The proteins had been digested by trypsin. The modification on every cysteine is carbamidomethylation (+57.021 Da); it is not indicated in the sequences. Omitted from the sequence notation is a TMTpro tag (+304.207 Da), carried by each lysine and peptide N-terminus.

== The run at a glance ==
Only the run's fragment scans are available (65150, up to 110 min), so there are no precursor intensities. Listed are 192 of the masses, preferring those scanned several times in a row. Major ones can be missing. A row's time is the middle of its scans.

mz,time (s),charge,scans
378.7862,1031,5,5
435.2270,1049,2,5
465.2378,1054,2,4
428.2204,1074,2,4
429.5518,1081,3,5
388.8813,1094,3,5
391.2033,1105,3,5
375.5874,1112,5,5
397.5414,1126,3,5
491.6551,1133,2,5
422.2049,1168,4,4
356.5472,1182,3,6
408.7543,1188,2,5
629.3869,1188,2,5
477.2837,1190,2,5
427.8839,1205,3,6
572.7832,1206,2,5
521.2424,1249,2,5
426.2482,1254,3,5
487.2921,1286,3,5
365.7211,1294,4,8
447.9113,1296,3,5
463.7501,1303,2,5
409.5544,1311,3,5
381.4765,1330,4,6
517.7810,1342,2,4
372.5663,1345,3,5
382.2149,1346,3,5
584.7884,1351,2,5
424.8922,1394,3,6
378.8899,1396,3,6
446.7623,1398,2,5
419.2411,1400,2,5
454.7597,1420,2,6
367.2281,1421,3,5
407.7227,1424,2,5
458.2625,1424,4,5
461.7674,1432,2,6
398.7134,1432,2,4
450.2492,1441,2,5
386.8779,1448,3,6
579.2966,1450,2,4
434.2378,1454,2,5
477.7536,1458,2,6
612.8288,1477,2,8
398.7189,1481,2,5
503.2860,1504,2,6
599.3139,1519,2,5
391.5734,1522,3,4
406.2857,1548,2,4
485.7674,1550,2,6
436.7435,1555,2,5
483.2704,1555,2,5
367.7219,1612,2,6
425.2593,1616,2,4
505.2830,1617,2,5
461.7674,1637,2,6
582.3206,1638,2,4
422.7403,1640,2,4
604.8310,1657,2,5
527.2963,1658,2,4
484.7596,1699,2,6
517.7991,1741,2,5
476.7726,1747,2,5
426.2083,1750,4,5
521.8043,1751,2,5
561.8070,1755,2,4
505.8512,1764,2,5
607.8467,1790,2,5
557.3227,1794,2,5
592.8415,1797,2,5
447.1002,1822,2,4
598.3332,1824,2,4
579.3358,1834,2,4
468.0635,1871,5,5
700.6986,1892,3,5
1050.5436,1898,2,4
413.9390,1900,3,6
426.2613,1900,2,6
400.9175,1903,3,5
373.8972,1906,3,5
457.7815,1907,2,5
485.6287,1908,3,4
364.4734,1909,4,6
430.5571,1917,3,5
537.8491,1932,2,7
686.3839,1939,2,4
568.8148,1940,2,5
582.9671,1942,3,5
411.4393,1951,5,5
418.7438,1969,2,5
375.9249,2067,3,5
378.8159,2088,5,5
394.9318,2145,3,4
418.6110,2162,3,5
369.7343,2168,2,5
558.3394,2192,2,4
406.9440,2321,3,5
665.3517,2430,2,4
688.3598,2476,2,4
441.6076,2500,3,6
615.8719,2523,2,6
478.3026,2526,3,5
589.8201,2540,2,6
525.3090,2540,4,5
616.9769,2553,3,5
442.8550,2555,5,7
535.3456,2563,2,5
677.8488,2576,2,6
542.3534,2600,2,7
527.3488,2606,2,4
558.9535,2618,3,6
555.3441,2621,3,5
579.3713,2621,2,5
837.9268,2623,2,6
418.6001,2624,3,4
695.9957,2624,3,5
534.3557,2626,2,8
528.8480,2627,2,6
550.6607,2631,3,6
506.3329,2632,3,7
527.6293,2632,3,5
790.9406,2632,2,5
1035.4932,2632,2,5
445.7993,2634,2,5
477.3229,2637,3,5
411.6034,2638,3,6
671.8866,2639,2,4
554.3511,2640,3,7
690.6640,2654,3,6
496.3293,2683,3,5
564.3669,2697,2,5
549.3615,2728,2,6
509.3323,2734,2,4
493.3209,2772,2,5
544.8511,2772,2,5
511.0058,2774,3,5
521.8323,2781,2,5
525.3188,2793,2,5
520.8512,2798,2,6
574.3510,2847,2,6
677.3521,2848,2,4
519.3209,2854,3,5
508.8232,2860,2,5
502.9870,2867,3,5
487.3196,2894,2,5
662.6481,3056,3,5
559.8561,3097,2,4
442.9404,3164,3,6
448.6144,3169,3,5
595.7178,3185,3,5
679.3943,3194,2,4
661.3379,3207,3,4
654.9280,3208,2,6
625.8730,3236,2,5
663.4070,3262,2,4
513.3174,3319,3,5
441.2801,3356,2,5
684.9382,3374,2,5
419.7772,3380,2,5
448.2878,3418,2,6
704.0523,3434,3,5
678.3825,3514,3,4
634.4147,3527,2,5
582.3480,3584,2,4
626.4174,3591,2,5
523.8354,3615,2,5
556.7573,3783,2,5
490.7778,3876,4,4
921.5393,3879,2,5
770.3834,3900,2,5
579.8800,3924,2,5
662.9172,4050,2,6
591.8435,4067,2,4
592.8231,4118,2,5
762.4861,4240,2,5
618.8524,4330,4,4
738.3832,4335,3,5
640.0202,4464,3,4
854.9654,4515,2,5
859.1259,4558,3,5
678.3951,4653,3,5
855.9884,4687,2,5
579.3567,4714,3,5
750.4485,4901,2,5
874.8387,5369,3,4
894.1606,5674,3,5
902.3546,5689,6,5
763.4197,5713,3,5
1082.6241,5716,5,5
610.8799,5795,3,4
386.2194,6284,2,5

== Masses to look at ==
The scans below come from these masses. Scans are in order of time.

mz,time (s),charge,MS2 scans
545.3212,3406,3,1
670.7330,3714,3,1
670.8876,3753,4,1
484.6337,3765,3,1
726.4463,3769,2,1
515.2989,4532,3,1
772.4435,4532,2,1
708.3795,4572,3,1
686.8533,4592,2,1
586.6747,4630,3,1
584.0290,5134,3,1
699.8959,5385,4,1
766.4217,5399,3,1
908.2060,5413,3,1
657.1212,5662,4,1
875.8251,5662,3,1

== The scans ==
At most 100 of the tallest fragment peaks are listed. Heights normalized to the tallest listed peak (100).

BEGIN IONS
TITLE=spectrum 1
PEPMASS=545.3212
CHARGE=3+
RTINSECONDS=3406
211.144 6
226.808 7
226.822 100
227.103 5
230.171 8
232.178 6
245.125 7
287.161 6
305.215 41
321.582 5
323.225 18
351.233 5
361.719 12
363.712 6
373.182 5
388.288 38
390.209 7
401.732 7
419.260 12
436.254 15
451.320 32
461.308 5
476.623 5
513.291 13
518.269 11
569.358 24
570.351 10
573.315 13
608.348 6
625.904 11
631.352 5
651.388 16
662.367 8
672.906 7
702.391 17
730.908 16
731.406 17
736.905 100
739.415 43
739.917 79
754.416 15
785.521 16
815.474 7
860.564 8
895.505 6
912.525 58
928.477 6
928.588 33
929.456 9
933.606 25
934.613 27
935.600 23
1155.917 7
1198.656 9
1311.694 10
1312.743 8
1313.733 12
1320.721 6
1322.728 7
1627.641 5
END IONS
Top candidate: NFRPLALQGASR (99%)
Matched peaks:
| m/z | ion |
|---|---|
| 245.125 | y2-NH3 |
| 305.215 | intact tag |
| 361.719 | b3++ |
| 373.182 | y4-NH3 |
| 390.209 | y4 |
| 401.732 | b4-NH3++ |
| 419.260 | b1 |
| 518.269 | y5 |
| 608.348 | y11++ |
| 631.352 | y6 |
| 651.388 | b9++ |
| 702.391 | y7 |
| 815.474 | y8 |
| 895.505 | y9-NH3 |
| 912.525 | y9 |
| 1198.656 | y11-NH3 |

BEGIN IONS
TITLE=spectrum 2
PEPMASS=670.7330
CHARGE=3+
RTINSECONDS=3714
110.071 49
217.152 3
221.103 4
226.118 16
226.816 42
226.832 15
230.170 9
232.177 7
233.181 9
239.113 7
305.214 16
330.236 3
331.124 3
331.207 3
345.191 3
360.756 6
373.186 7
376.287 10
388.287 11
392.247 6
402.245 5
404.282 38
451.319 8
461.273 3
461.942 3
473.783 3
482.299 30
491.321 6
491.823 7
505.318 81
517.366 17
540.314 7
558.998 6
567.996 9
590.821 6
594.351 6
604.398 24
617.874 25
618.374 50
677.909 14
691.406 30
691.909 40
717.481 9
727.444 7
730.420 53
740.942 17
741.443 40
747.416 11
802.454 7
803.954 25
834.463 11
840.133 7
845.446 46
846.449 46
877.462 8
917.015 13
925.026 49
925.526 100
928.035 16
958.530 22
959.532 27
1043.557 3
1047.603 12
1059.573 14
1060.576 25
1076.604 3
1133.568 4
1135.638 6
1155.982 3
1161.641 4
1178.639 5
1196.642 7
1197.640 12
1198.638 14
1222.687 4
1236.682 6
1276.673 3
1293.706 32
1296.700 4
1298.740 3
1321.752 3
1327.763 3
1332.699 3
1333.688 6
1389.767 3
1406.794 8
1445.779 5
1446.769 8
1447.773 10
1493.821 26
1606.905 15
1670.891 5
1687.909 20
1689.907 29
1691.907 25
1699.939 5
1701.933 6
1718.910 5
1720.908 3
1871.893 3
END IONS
Top candidate: VISIGTGDNEKLR (99%)
Matched peaks:
| m/z | ion |
|---|---|
| 305.214 | intact tag |
| 360.756 | y3++ |
| 376.287 | a1 |
| 404.282 | b1 |
| 473.783 | y5-NH3++ |
| 482.299 | y5++ |
| 517.366 | b2 |
| 604.398 | b3 |
| 717.481 | b4 |
| 747.416 | y11++ |
| 803.954 | y12++ |
| 1047.603 | b8 |
| 1135.638 | y7 |
| 1161.641 | b9 |
| 1236.682 | y8 |
| 1276.673 | y9-NH3 |
| 1293.706 | y9 |
| 1389.767 | y10-NH3 |
| 1406.794 | y10 |
| 1493.821 | y11 |
| 1606.905 | y12 |

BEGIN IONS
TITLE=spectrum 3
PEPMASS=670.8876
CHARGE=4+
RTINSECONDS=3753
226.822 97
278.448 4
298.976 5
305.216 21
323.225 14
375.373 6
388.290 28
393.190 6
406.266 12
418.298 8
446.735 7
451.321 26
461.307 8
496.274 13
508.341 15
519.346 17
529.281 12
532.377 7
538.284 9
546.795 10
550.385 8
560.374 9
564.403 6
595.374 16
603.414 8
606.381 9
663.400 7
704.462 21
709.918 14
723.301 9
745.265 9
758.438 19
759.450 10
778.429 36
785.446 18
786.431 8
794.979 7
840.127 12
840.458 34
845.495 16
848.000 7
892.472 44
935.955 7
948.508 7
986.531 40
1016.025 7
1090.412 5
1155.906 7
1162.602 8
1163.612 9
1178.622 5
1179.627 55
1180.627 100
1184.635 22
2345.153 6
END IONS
Top candidate: TISGDNVTAVKPMYSGK (90%)
Matched peaks:
| m/z | ion |
|---|---|
| 305.216 | intact tag |
| 406.266 | b1 |
| 451.321 | y1 |
| 508.341 | y2 |
| 519.346 | b2 |
| 595.374 | y3 |
| 603.414 | AVK internal |
| 606.381 | b3 |
| 663.400 | b4 |
| 704.462 | TAVK internal |
| 709.918 | y7++ |
| 758.438 | y4 |
| 759.450 | y8++ |
| 778.429 | b5 |
| 794.979 | y9++ |
| 845.495 | y10++ |
| 848.000 | b11++ |
| 892.472 | b6 |
| 986.531 | y6 |
| 1163.612 | b9 |

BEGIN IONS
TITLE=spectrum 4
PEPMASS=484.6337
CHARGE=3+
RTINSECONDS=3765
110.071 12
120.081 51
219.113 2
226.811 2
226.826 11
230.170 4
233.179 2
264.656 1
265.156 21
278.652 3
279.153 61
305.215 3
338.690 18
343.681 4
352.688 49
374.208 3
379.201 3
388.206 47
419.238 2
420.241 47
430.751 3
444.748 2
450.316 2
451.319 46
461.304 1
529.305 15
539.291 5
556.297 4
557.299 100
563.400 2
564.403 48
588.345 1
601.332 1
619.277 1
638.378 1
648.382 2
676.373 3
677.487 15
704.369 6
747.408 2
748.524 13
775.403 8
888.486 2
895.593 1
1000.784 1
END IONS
Top candidate: DHFAILK (99%)
Matched peaks:
| m/z | ion |
|---|---|
| 110.071 | H immonium |
| 120.081 | F immonium |
| 219.113 | FA internal |
| 279.153 | b2++ |
| 305.215 | intact tag |
| 343.681 | b3-H2O++ |
| 352.688 | b3++ |
| 379.201 | b4-H2O++ |
| 388.206 | b4++ |
| 420.241 | b1 |
| 444.748 | b5++ |
| 451.319 | y1 |
| 529.305 | a2 |
| 539.291 | b2-H2O |
| 557.299 | b2 |
| 564.403 | y2 |
| 676.373 | a3 |
| 677.487 | y3 |
| 704.369 | b3 |
| 747.408 | a4 |
| 748.524 | y4 |
| 775.403 | b4 |
| 888.486 | b5 |
| 895.593 | y5 |

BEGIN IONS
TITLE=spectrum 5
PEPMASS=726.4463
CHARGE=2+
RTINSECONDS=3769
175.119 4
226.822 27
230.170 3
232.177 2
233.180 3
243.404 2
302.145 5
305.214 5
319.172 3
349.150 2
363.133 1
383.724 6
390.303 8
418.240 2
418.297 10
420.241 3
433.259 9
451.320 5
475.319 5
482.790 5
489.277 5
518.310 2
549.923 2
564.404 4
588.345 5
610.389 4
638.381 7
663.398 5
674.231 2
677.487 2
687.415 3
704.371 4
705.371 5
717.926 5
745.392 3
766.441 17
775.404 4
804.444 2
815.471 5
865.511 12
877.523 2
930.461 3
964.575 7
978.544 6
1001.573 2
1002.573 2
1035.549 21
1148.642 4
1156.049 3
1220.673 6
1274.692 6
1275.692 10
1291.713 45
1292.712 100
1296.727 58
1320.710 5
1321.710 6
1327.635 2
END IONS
Same neutral mass as scan 4, in a different charge state and at about the same time. Shared peaks include that scan's b1, b3, b4, y1, y2 and y3.
Top candidate: DHFAILK (90%)
Matched peaks:
| m/z | ion |
|---|---|
| 305.214 | intact tag |
| 420.241 | b1 |
| 451.320 | y1 |
| 564.404 | y2 |
| 677.487 | y3 |
| 704.371 | b3 |
| 775.404 | b4 |
| 1001.573 | b6 |
Probable second peptide in the scan: LGYQVVAVSGR (2+), giving y1 175.119, y3 319.172, y4 418.240, b2 475.319, y5 489.277, y6 588.345, b3 638.381, y7 687.415, b4 766.441, y8 815.471, b5 865.511, b6 964.575

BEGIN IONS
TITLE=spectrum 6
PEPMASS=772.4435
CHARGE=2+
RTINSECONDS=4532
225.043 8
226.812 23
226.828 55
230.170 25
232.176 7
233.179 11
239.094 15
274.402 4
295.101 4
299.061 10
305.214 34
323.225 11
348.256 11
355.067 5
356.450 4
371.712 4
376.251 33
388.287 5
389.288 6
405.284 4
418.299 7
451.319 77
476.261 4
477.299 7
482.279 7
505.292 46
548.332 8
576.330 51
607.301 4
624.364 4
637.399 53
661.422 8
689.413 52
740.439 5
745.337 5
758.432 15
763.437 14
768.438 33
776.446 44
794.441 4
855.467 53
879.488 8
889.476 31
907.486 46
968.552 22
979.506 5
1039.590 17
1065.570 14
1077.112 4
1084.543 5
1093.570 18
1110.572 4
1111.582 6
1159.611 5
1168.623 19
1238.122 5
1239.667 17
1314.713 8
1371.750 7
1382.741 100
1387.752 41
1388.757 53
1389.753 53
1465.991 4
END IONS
Top candidate: AEALSMWK (99%)
Matched peaks:
| m/z | ion |
|---|---|
| 305.214 | intact tag |
| 348.256 | a1 |
| 376.251 | b1 |
| 451.319 | y1 |
| 477.299 | a2 |
| 505.292 | b2 |
| 548.332 | a3 |
| 576.330 | b3 |
| 637.399 | y2 |
| 661.422 | a4 |
| 689.413 | b4 |
| 758.432 | b5-H2O |
| 763.437 | precursor-H2O++ |
| 768.438 | y3 |
| 776.446 | b5 |
| 855.467 | y4 |
| 879.488 | a6 |
| 889.476 | b6-H2O |
| 907.486 | b6 |
| 968.552 | y5 |
| 1039.590 | y6 |
| 1065.570 | a7 |
| 1093.570 | b7 |
| 1168.623 | y7 |

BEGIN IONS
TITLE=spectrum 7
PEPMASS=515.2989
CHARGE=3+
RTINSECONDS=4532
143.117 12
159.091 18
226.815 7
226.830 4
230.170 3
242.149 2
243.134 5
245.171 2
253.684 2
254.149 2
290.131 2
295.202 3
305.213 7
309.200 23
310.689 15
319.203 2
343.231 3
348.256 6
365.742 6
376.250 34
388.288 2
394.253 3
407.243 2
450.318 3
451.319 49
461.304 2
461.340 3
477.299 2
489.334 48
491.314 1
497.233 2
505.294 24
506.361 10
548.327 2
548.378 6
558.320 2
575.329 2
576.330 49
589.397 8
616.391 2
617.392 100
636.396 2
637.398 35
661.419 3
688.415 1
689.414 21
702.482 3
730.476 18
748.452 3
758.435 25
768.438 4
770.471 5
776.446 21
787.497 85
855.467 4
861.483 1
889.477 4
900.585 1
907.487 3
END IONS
The same neutral mass as scan 6, at another charge and at about the same time. Shared peaks include that scan's b3, b4, b5, b6, y1, y2, y3 and y4.
Top candidate: AEALSMWK (99%)
Matched peaks:
| m/z | ion |
|---|---|
| 159.091 | W immonium |
| 305.213 | intact tag |
| 310.689 | y2-NH3++ |
| 319.203 | y2++ |
| 348.256 | a1 |
| 376.250 | b1 |
| 451.319 | y1 |
| 477.299 | a2 |
| 505.294 | b2 |
| 558.320 | b3-H2O |
| 576.330 | b3 |
| 637.398 | y2 |
| 661.419 | a4 |
| 689.414 | b4 |
| 748.452 | a5 |
| 758.435 | b5-H2O |
| 768.438 | y3 |
| 776.446 | b5 |
| 855.467 | y4 |
| 889.477 | b6-H2O |
| 907.487 | b6 |

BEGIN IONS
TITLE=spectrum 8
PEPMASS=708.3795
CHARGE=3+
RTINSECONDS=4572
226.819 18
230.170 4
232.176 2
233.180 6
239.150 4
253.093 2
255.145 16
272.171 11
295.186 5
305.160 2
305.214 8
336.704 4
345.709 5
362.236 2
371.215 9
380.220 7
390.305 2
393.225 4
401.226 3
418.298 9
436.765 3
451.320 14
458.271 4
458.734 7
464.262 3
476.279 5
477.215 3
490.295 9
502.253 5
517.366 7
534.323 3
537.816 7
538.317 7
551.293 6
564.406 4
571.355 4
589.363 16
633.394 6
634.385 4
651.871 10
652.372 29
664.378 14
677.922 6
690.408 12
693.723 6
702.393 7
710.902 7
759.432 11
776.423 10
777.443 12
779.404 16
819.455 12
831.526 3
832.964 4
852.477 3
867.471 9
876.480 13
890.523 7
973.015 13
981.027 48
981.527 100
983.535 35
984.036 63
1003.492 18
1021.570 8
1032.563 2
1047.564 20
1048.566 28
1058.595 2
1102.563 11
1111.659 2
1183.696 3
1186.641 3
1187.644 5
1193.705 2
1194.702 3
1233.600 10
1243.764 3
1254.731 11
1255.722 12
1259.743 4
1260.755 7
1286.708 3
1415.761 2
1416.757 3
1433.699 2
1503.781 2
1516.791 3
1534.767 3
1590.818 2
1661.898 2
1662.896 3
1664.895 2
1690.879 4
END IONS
Top candidate: QGVTSIMVSHDLSAAFR (98%)
Matched peaks:
| m/z | ion |
|---|---|
| 305.160 | y2-NH3 |
| 305.214 | intact tag |
| 393.225 | y3 |
| 458.734 | y8++ |
| 464.262 | y4 |
| 490.295 | b2 |
| 502.253 | y9++ |
| 551.293 | y5 |
| 571.355 | b3-H2O |
| 589.363 | b3 |
| 664.378 | y6 |
| 690.408 | b4 |
| 759.432 | b5-H2O |
| 777.443 | b5 |
| 779.404 | y7 |
| 890.523 | b6 |
| 1003.492 | y9 |
| 1021.570 | b7 |
| 1102.563 | y10 |
| 1233.600 | y11 |
| 1534.767 | y14 |

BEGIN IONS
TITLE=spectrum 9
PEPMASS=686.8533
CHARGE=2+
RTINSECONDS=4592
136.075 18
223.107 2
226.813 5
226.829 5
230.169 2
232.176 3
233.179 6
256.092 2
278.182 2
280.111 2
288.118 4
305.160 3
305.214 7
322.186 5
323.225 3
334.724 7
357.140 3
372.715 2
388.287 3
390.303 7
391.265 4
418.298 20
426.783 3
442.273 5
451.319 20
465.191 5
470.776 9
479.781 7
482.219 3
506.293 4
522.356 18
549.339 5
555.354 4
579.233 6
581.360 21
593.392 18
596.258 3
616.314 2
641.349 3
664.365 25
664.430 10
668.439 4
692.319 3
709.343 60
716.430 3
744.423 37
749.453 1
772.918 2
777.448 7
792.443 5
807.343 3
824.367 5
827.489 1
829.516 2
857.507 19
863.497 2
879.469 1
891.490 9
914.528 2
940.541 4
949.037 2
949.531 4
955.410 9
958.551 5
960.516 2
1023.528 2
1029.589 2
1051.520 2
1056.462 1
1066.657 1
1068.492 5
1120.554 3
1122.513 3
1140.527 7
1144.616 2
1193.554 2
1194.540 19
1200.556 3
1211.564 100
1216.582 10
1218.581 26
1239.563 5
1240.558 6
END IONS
Top candidate: LMDLNCFR (99%)
Matched peaks:
| m/z | ion |
|---|---|
| 305.160 | y2-NH3 |
| 305.214 | intact tag |
| 322.186 | y2 |
| 390.303 | a1 |
| 418.298 | b1 |
| 465.191 | y3-NH3 |
| 482.219 | y3 |
| 549.339 | b2 |
| 579.233 | y4-NH3 |
| 596.258 | y4 |
| 664.365 | b3 |
| 692.319 | y5-NH3 |
| 709.343 | y5 |
| 749.453 | a4 |
| 777.448 | b4 |
| 807.343 | y6-NH3 |
| 824.367 | y6 |
| 863.497 | a5 |
| 891.490 | b5 |
| 955.410 | y7 |
| 1023.528 | a6 |
| 1051.520 | b6 |
Probable second peptide in the scan: IYYITADSYAAAK (3+), giving y1 451.319, y2 522.356, b2 581.360, y3 593.392, y4 664.430, b3 744.423, y5 827.489, b4 857.507, y6 914.528, b5 958.551, b6 1029.589, b7 1144.616

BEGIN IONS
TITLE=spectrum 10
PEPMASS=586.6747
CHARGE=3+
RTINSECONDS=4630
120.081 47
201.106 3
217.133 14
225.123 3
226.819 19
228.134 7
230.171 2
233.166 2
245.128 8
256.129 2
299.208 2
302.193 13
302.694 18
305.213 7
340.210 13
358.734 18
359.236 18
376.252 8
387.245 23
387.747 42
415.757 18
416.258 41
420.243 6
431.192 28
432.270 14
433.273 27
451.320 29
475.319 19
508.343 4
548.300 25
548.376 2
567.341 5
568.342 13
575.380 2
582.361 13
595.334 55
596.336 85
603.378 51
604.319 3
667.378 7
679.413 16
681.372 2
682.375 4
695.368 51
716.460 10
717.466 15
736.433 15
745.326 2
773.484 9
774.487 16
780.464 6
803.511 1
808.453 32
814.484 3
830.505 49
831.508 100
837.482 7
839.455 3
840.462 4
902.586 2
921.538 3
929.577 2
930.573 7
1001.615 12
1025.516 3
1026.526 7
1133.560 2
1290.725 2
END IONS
Top candidate: DQFLITGPMK (99%)
Matched peaks:
| m/z | ion |
|---|---|
| 120.081 | F immonium |
| 256.129 | TGP internal |
| 305.213 | intact tag |
| 340.210 | y3++ |
| 420.243 | b1 |
| 451.320 | y1 |
| 548.300 | b2 |
| 582.361 | y2 |
| 667.378 | a3 |
| 679.413 | y3 |
| 695.368 | b3 |
| 736.433 | y4 |
| 808.453 | b4 |
| 837.482 | y5 |
| 921.538 | b5 |

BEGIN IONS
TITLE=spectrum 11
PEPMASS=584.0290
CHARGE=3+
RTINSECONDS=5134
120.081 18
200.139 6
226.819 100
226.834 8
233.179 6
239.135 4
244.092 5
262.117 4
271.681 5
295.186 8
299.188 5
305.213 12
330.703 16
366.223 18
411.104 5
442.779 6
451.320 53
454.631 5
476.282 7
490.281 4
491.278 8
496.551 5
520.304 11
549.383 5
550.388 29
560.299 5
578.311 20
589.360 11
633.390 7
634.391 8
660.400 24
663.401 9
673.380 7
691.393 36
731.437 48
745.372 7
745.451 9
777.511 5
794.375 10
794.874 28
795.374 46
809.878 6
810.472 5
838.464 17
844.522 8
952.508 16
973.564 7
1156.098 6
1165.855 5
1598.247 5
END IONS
Top candidate: NGLAAIENLVK (99%)
Matched peaks:
| m/z | ion |
|---|---|
| 305.213 | intact tag |
| 451.320 | y1 |
| 476.282 | b2 |
| 550.388 | y2 |
| 589.360 | b3 |
| 660.400 | b4 |
| 731.437 | b5 |
| 777.511 | y4 |
| 844.522 | b6 |
| 973.564 | b7 |

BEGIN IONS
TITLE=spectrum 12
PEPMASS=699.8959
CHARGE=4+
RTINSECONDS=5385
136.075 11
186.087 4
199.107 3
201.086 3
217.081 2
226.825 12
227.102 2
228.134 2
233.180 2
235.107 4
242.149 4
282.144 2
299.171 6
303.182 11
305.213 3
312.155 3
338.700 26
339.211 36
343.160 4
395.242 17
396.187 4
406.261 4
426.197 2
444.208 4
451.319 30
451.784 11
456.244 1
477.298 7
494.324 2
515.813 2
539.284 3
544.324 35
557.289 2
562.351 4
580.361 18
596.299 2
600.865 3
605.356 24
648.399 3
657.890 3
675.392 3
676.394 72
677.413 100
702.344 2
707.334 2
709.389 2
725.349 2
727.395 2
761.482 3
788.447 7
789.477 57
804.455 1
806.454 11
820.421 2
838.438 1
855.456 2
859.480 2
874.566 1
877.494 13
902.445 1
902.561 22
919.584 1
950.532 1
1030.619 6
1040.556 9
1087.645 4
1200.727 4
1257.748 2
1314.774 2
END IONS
Top candidate: TAQALLQGLGGLDTLYAEPEK (99%)
Matched peaks:
| m/z | ion |
|---|---|
| 136.075 | Y immonium |
| 186.087 | QG internal |
| 199.107 | EP-CO internal |
| 201.086 | AE internal |
| 217.081 | DT internal |
| 227.102 | EP internal |
| 228.134 | GLG internal |
| 235.107 | YA internal |
| 242.149 | LQ internal |
| 299.171 | LQG internal |
| 305.213 | intact tag |
| 339.211 | y3++ |
| 343.160 | GGLD internal |
| 406.261 | b1 |
| 451.319 | y1 |
| 477.298 | b2 |
| 562.351 | y2-H2O |
| 580.361 | y2 |
| 605.356 | b3 |
| 648.399 | a4 |
| 676.394 | b4 |
| 677.413 | y3 |
| 761.482 | a5 |
| 788.447 | y4-H2O |
| 789.477 | b5 |
| 806.454 | y4 |
| 859.480 | y5-H2O |
| 874.566 | a6 |
| 877.494 | y5 |
| 902.561 | b6 |
| 1030.619 | b7 |
| 1040.556 | y6 |
| 1087.645 | b8 |
| 1200.727 | b9 |
| 1257.748 | b10 |
| 1314.774 | b11 |

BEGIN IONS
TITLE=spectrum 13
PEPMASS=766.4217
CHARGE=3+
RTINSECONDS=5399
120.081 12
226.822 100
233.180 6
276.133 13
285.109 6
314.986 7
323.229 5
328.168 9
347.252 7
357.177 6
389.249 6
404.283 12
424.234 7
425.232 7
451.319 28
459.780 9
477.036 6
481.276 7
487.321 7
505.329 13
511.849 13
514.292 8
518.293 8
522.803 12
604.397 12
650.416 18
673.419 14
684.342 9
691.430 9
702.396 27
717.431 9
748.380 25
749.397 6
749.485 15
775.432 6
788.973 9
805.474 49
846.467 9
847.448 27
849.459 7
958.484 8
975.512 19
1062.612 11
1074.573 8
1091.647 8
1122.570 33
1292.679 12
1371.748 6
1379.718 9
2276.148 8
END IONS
Top candidate: VTVSNLSGIFQVTEETIR (90%)
Matched peaks:
| m/z | ion |
|---|---|
| 120.081 | F immonium |
| 276.133 | FQ internal |
| 389.249 | y3 |
| 404.283 | b1 |
| 424.234 | y7++ |
| 487.321 | b2-H2O |
| 505.329 | b2 |
| 518.293 | y4 |
| 604.397 | b3 |
| 673.419 | b4-H2O |
| 691.430 | b4 |
| 748.380 | y6 |
| 805.474 | b5 |
| 847.448 | y7 |
| 958.484 | y8-NH3 |
| 975.512 | y8 |
| 1062.612 | b8 |
| 1122.570 | y9 |
| 1292.679 | y11 |
| 1379.718 | y12 |

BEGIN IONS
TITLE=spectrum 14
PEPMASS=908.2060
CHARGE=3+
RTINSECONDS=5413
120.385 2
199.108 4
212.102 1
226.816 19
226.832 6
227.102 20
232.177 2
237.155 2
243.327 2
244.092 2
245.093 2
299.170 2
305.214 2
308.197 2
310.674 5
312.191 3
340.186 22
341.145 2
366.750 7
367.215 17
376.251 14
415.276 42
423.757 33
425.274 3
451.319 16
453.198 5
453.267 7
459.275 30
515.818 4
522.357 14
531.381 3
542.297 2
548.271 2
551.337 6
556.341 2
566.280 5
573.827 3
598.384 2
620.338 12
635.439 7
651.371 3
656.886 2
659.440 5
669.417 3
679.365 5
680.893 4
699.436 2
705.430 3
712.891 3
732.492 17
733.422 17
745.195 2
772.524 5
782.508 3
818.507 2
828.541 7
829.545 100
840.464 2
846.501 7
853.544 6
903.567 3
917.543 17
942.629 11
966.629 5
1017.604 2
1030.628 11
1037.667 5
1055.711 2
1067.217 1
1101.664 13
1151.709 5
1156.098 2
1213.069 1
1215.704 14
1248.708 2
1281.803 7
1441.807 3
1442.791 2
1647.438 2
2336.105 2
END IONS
Top candidate: APM[+15.9949]ILALANPEPEILPPLAK (99%)
Matched peaks:
| m/z | ion |
|---|---|
| 199.108 | PE-CO internal |
| 212.102 | NP internal |
| 227.102 | PE internal |
| 245.093 | PM[+15.9949] internal |
| 299.170 | LAN internal |
| 305.214 | intact tag |
| 308.197 | LPP internal |
| 340.186 | PEI internal |
| 341.145 | NPE internal |
| 366.750 | y4++ |
| 376.251 | b1 |
| 415.276 | y5++ |
| 451.319 | y1 |
| 453.198 | PEPE internal |
| 453.267 | PEIL internal |
| 522.357 | y2 |
| 542.297 | PM[+15.9949]ILA internal |
| 556.341 | b3-CH4SO |
| 566.280 | PEPEI internal |
| 620.338 | b3 |
| 635.439 | y3 |
| 679.365 | PEPEIL internal |
| 705.430 | a4 |
| 732.492 | y4 |
| 733.422 | b4 |
| 782.508 | b5-CH4SO |
| 818.507 | a5 |
| 829.545 | y5 |
| 846.501 | b5 |
| 853.544 | b6-CH4SO |
| 917.543 | b6 |
| 942.629 | y6 |
| 966.629 | b7-CH4SO |
| 1030.628 | b7 |
| 1037.667 | b8-CH4SO |
| 1055.711 | y7 |
| 1101.664 | b8 |
| 1151.709 | b9-CH4SO |
| 1215.704 | b9 |
| 1281.803 | y9 |
| 1441.807 | b11 |

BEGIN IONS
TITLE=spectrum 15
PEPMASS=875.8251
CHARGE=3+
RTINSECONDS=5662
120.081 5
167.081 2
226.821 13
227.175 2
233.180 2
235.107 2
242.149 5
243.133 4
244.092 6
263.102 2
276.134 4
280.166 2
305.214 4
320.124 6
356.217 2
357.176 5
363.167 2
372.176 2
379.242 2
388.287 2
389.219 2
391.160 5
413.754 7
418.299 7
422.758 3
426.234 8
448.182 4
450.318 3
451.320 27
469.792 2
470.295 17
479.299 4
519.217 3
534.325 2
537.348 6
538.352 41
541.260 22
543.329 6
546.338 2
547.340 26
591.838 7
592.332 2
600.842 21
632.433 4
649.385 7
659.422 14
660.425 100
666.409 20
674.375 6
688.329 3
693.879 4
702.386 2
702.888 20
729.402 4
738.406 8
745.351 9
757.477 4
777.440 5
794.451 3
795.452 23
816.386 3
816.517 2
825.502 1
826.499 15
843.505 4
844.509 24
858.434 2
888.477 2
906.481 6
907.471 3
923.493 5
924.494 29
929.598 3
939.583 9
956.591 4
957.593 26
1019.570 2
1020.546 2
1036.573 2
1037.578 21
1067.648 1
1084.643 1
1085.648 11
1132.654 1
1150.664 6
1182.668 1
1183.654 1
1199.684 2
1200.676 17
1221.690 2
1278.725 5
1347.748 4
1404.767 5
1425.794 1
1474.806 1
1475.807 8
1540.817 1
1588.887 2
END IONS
Top candidate: LELPSLQDFGALLEEQSK (99%)
Matched peaks:
| m/z | ion |
|---|---|
| 120.081 | F immonium |
| 227.175 | LL internal |
| 235.107 | DF-CO internal |
| 242.149 | LQ internal |
| 243.133 | EL internal |
| 244.092 | QD internal |
| 263.102 | DF internal |
| 276.134 | FGA internal |
| 305.214 | intact tag |
| 320.124 | DFG internal |
| 356.217 | LLE internal |
| 357.176 | LQD internal |
| 372.176 | LEE internal |
| 389.219 | FGAL internal |
| 391.160 | QDF internal |
| 418.299 | b1 |
| 426.234 | PSLQ internal |
| 448.182 | QDFG internal |
| 451.320 | y1 |
| 538.352 | y2 |
| 541.260 | PSLQD internal |
| 547.340 | b2 |
| 632.433 | a3 |
| 649.385 | y3-NH3 |
| 660.425 | b3 |
| 666.409 | y3 |
| 688.329 | PSLQDF internal |
| 757.477 | b4 |
| 777.440 | y4-H2O |
| 795.452 | y4 |
| 816.517 | a5 |
| 826.499 | b5-H2O |
| 844.509 | b5 |
| 906.481 | y5-H2O |
| 907.471 | y5-NH3 |
| 924.494 | y5 |
| 929.598 | a6 |
| 939.583 | b6-H2O |
| 957.593 | b6 |
| 1019.570 | y6-H2O |
| 1020.546 | y6-NH3 |
| 1037.578 | y6 |
| 1067.648 | b7-H2O |
| 1085.648 | b7 |
| 1132.654 | y7-H2O |
| 1150.664 | y7 |
| 1182.668 | b8-H2O |
| 1183.654 | b8-NH3 |
| 1200.676 | b8 |
| 1221.690 | y8 |
| 1278.725 | y9 |
| 1347.748 | b9 |
| 1404.767 | b10 |
| 1425.794 | y10 |
| 1475.807 | b11 |
| 1540.817 | y11 |
| 1588.887 | b12 |

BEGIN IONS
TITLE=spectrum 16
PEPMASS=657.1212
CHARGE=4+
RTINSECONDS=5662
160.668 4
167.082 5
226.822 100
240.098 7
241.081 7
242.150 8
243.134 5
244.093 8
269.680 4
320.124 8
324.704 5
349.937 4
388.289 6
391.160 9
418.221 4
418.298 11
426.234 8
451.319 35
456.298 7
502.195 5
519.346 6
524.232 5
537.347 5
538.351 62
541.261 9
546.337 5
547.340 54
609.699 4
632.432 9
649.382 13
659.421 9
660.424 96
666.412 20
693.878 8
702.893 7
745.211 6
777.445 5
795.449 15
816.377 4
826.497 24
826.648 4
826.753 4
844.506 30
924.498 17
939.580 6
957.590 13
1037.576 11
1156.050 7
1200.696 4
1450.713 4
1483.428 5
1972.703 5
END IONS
Same neutral mass as scan 15, in a different charge state and at about the same time. Recurring here: that scan's b6, b8, y1, y2, y3, y4, y5 and y6.
Top candidate: LELPSLQDFGALLEEQSK (99%)
Matched peaks:
| m/z | ion |
|---|---|
| 242.150 | LQ internal |
| 243.134 | EL internal |
| 244.093 | QD internal |
| 269.680 | y2++ |
| 320.124 | DFG internal |
| 324.704 | y3-H2O++ |
| 391.160 | QDF internal |
| 418.298 | b1 |
| 426.234 | PSLQ internal |
| 451.319 | y1 |
| 519.346 | a2 |
| 538.351 | y2 |
| 541.261 | PSLQD internal |
| 547.340 | b2 |
| 632.432 | a3 |
| 649.382 | y3-NH3 |
| 660.424 | b3 |
| 666.412 | y3 |
| 777.445 | y4-H2O |
| 795.449 | y4 |
| 826.497 | b5-H2O |
| 844.506 | b5 |
| 924.498 | y5 |
| 939.580 | b6-H2O |
| 957.590 | b6 |
| 1037.576 | y6 |
| 1200.696 | b8 |

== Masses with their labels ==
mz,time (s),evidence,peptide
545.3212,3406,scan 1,NFRPLALQGASR
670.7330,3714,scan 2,VISIGTGDNEKLR
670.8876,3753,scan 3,TISGDNVTAVKPMYSGK
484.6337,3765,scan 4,DHFAILK
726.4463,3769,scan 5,DHFAILK
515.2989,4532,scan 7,AEALSMWK
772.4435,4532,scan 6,AEALSMWK
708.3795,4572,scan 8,QGVTSIMVSHDLSAAFR
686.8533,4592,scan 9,LMDLNCFR
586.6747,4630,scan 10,DQFLITGPMK
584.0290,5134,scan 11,NGLAAIENLVK
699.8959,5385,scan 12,TAQALLQGLGGLDTLYAEPEK
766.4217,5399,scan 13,VTVSNLSGIFQVTEETIR
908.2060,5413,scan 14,APM[+15.9949]ILALANPEPEILPPLAK
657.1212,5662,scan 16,LELPSLQDFGALLEEQSK
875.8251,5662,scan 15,LELPSLQDFGALLEEQSK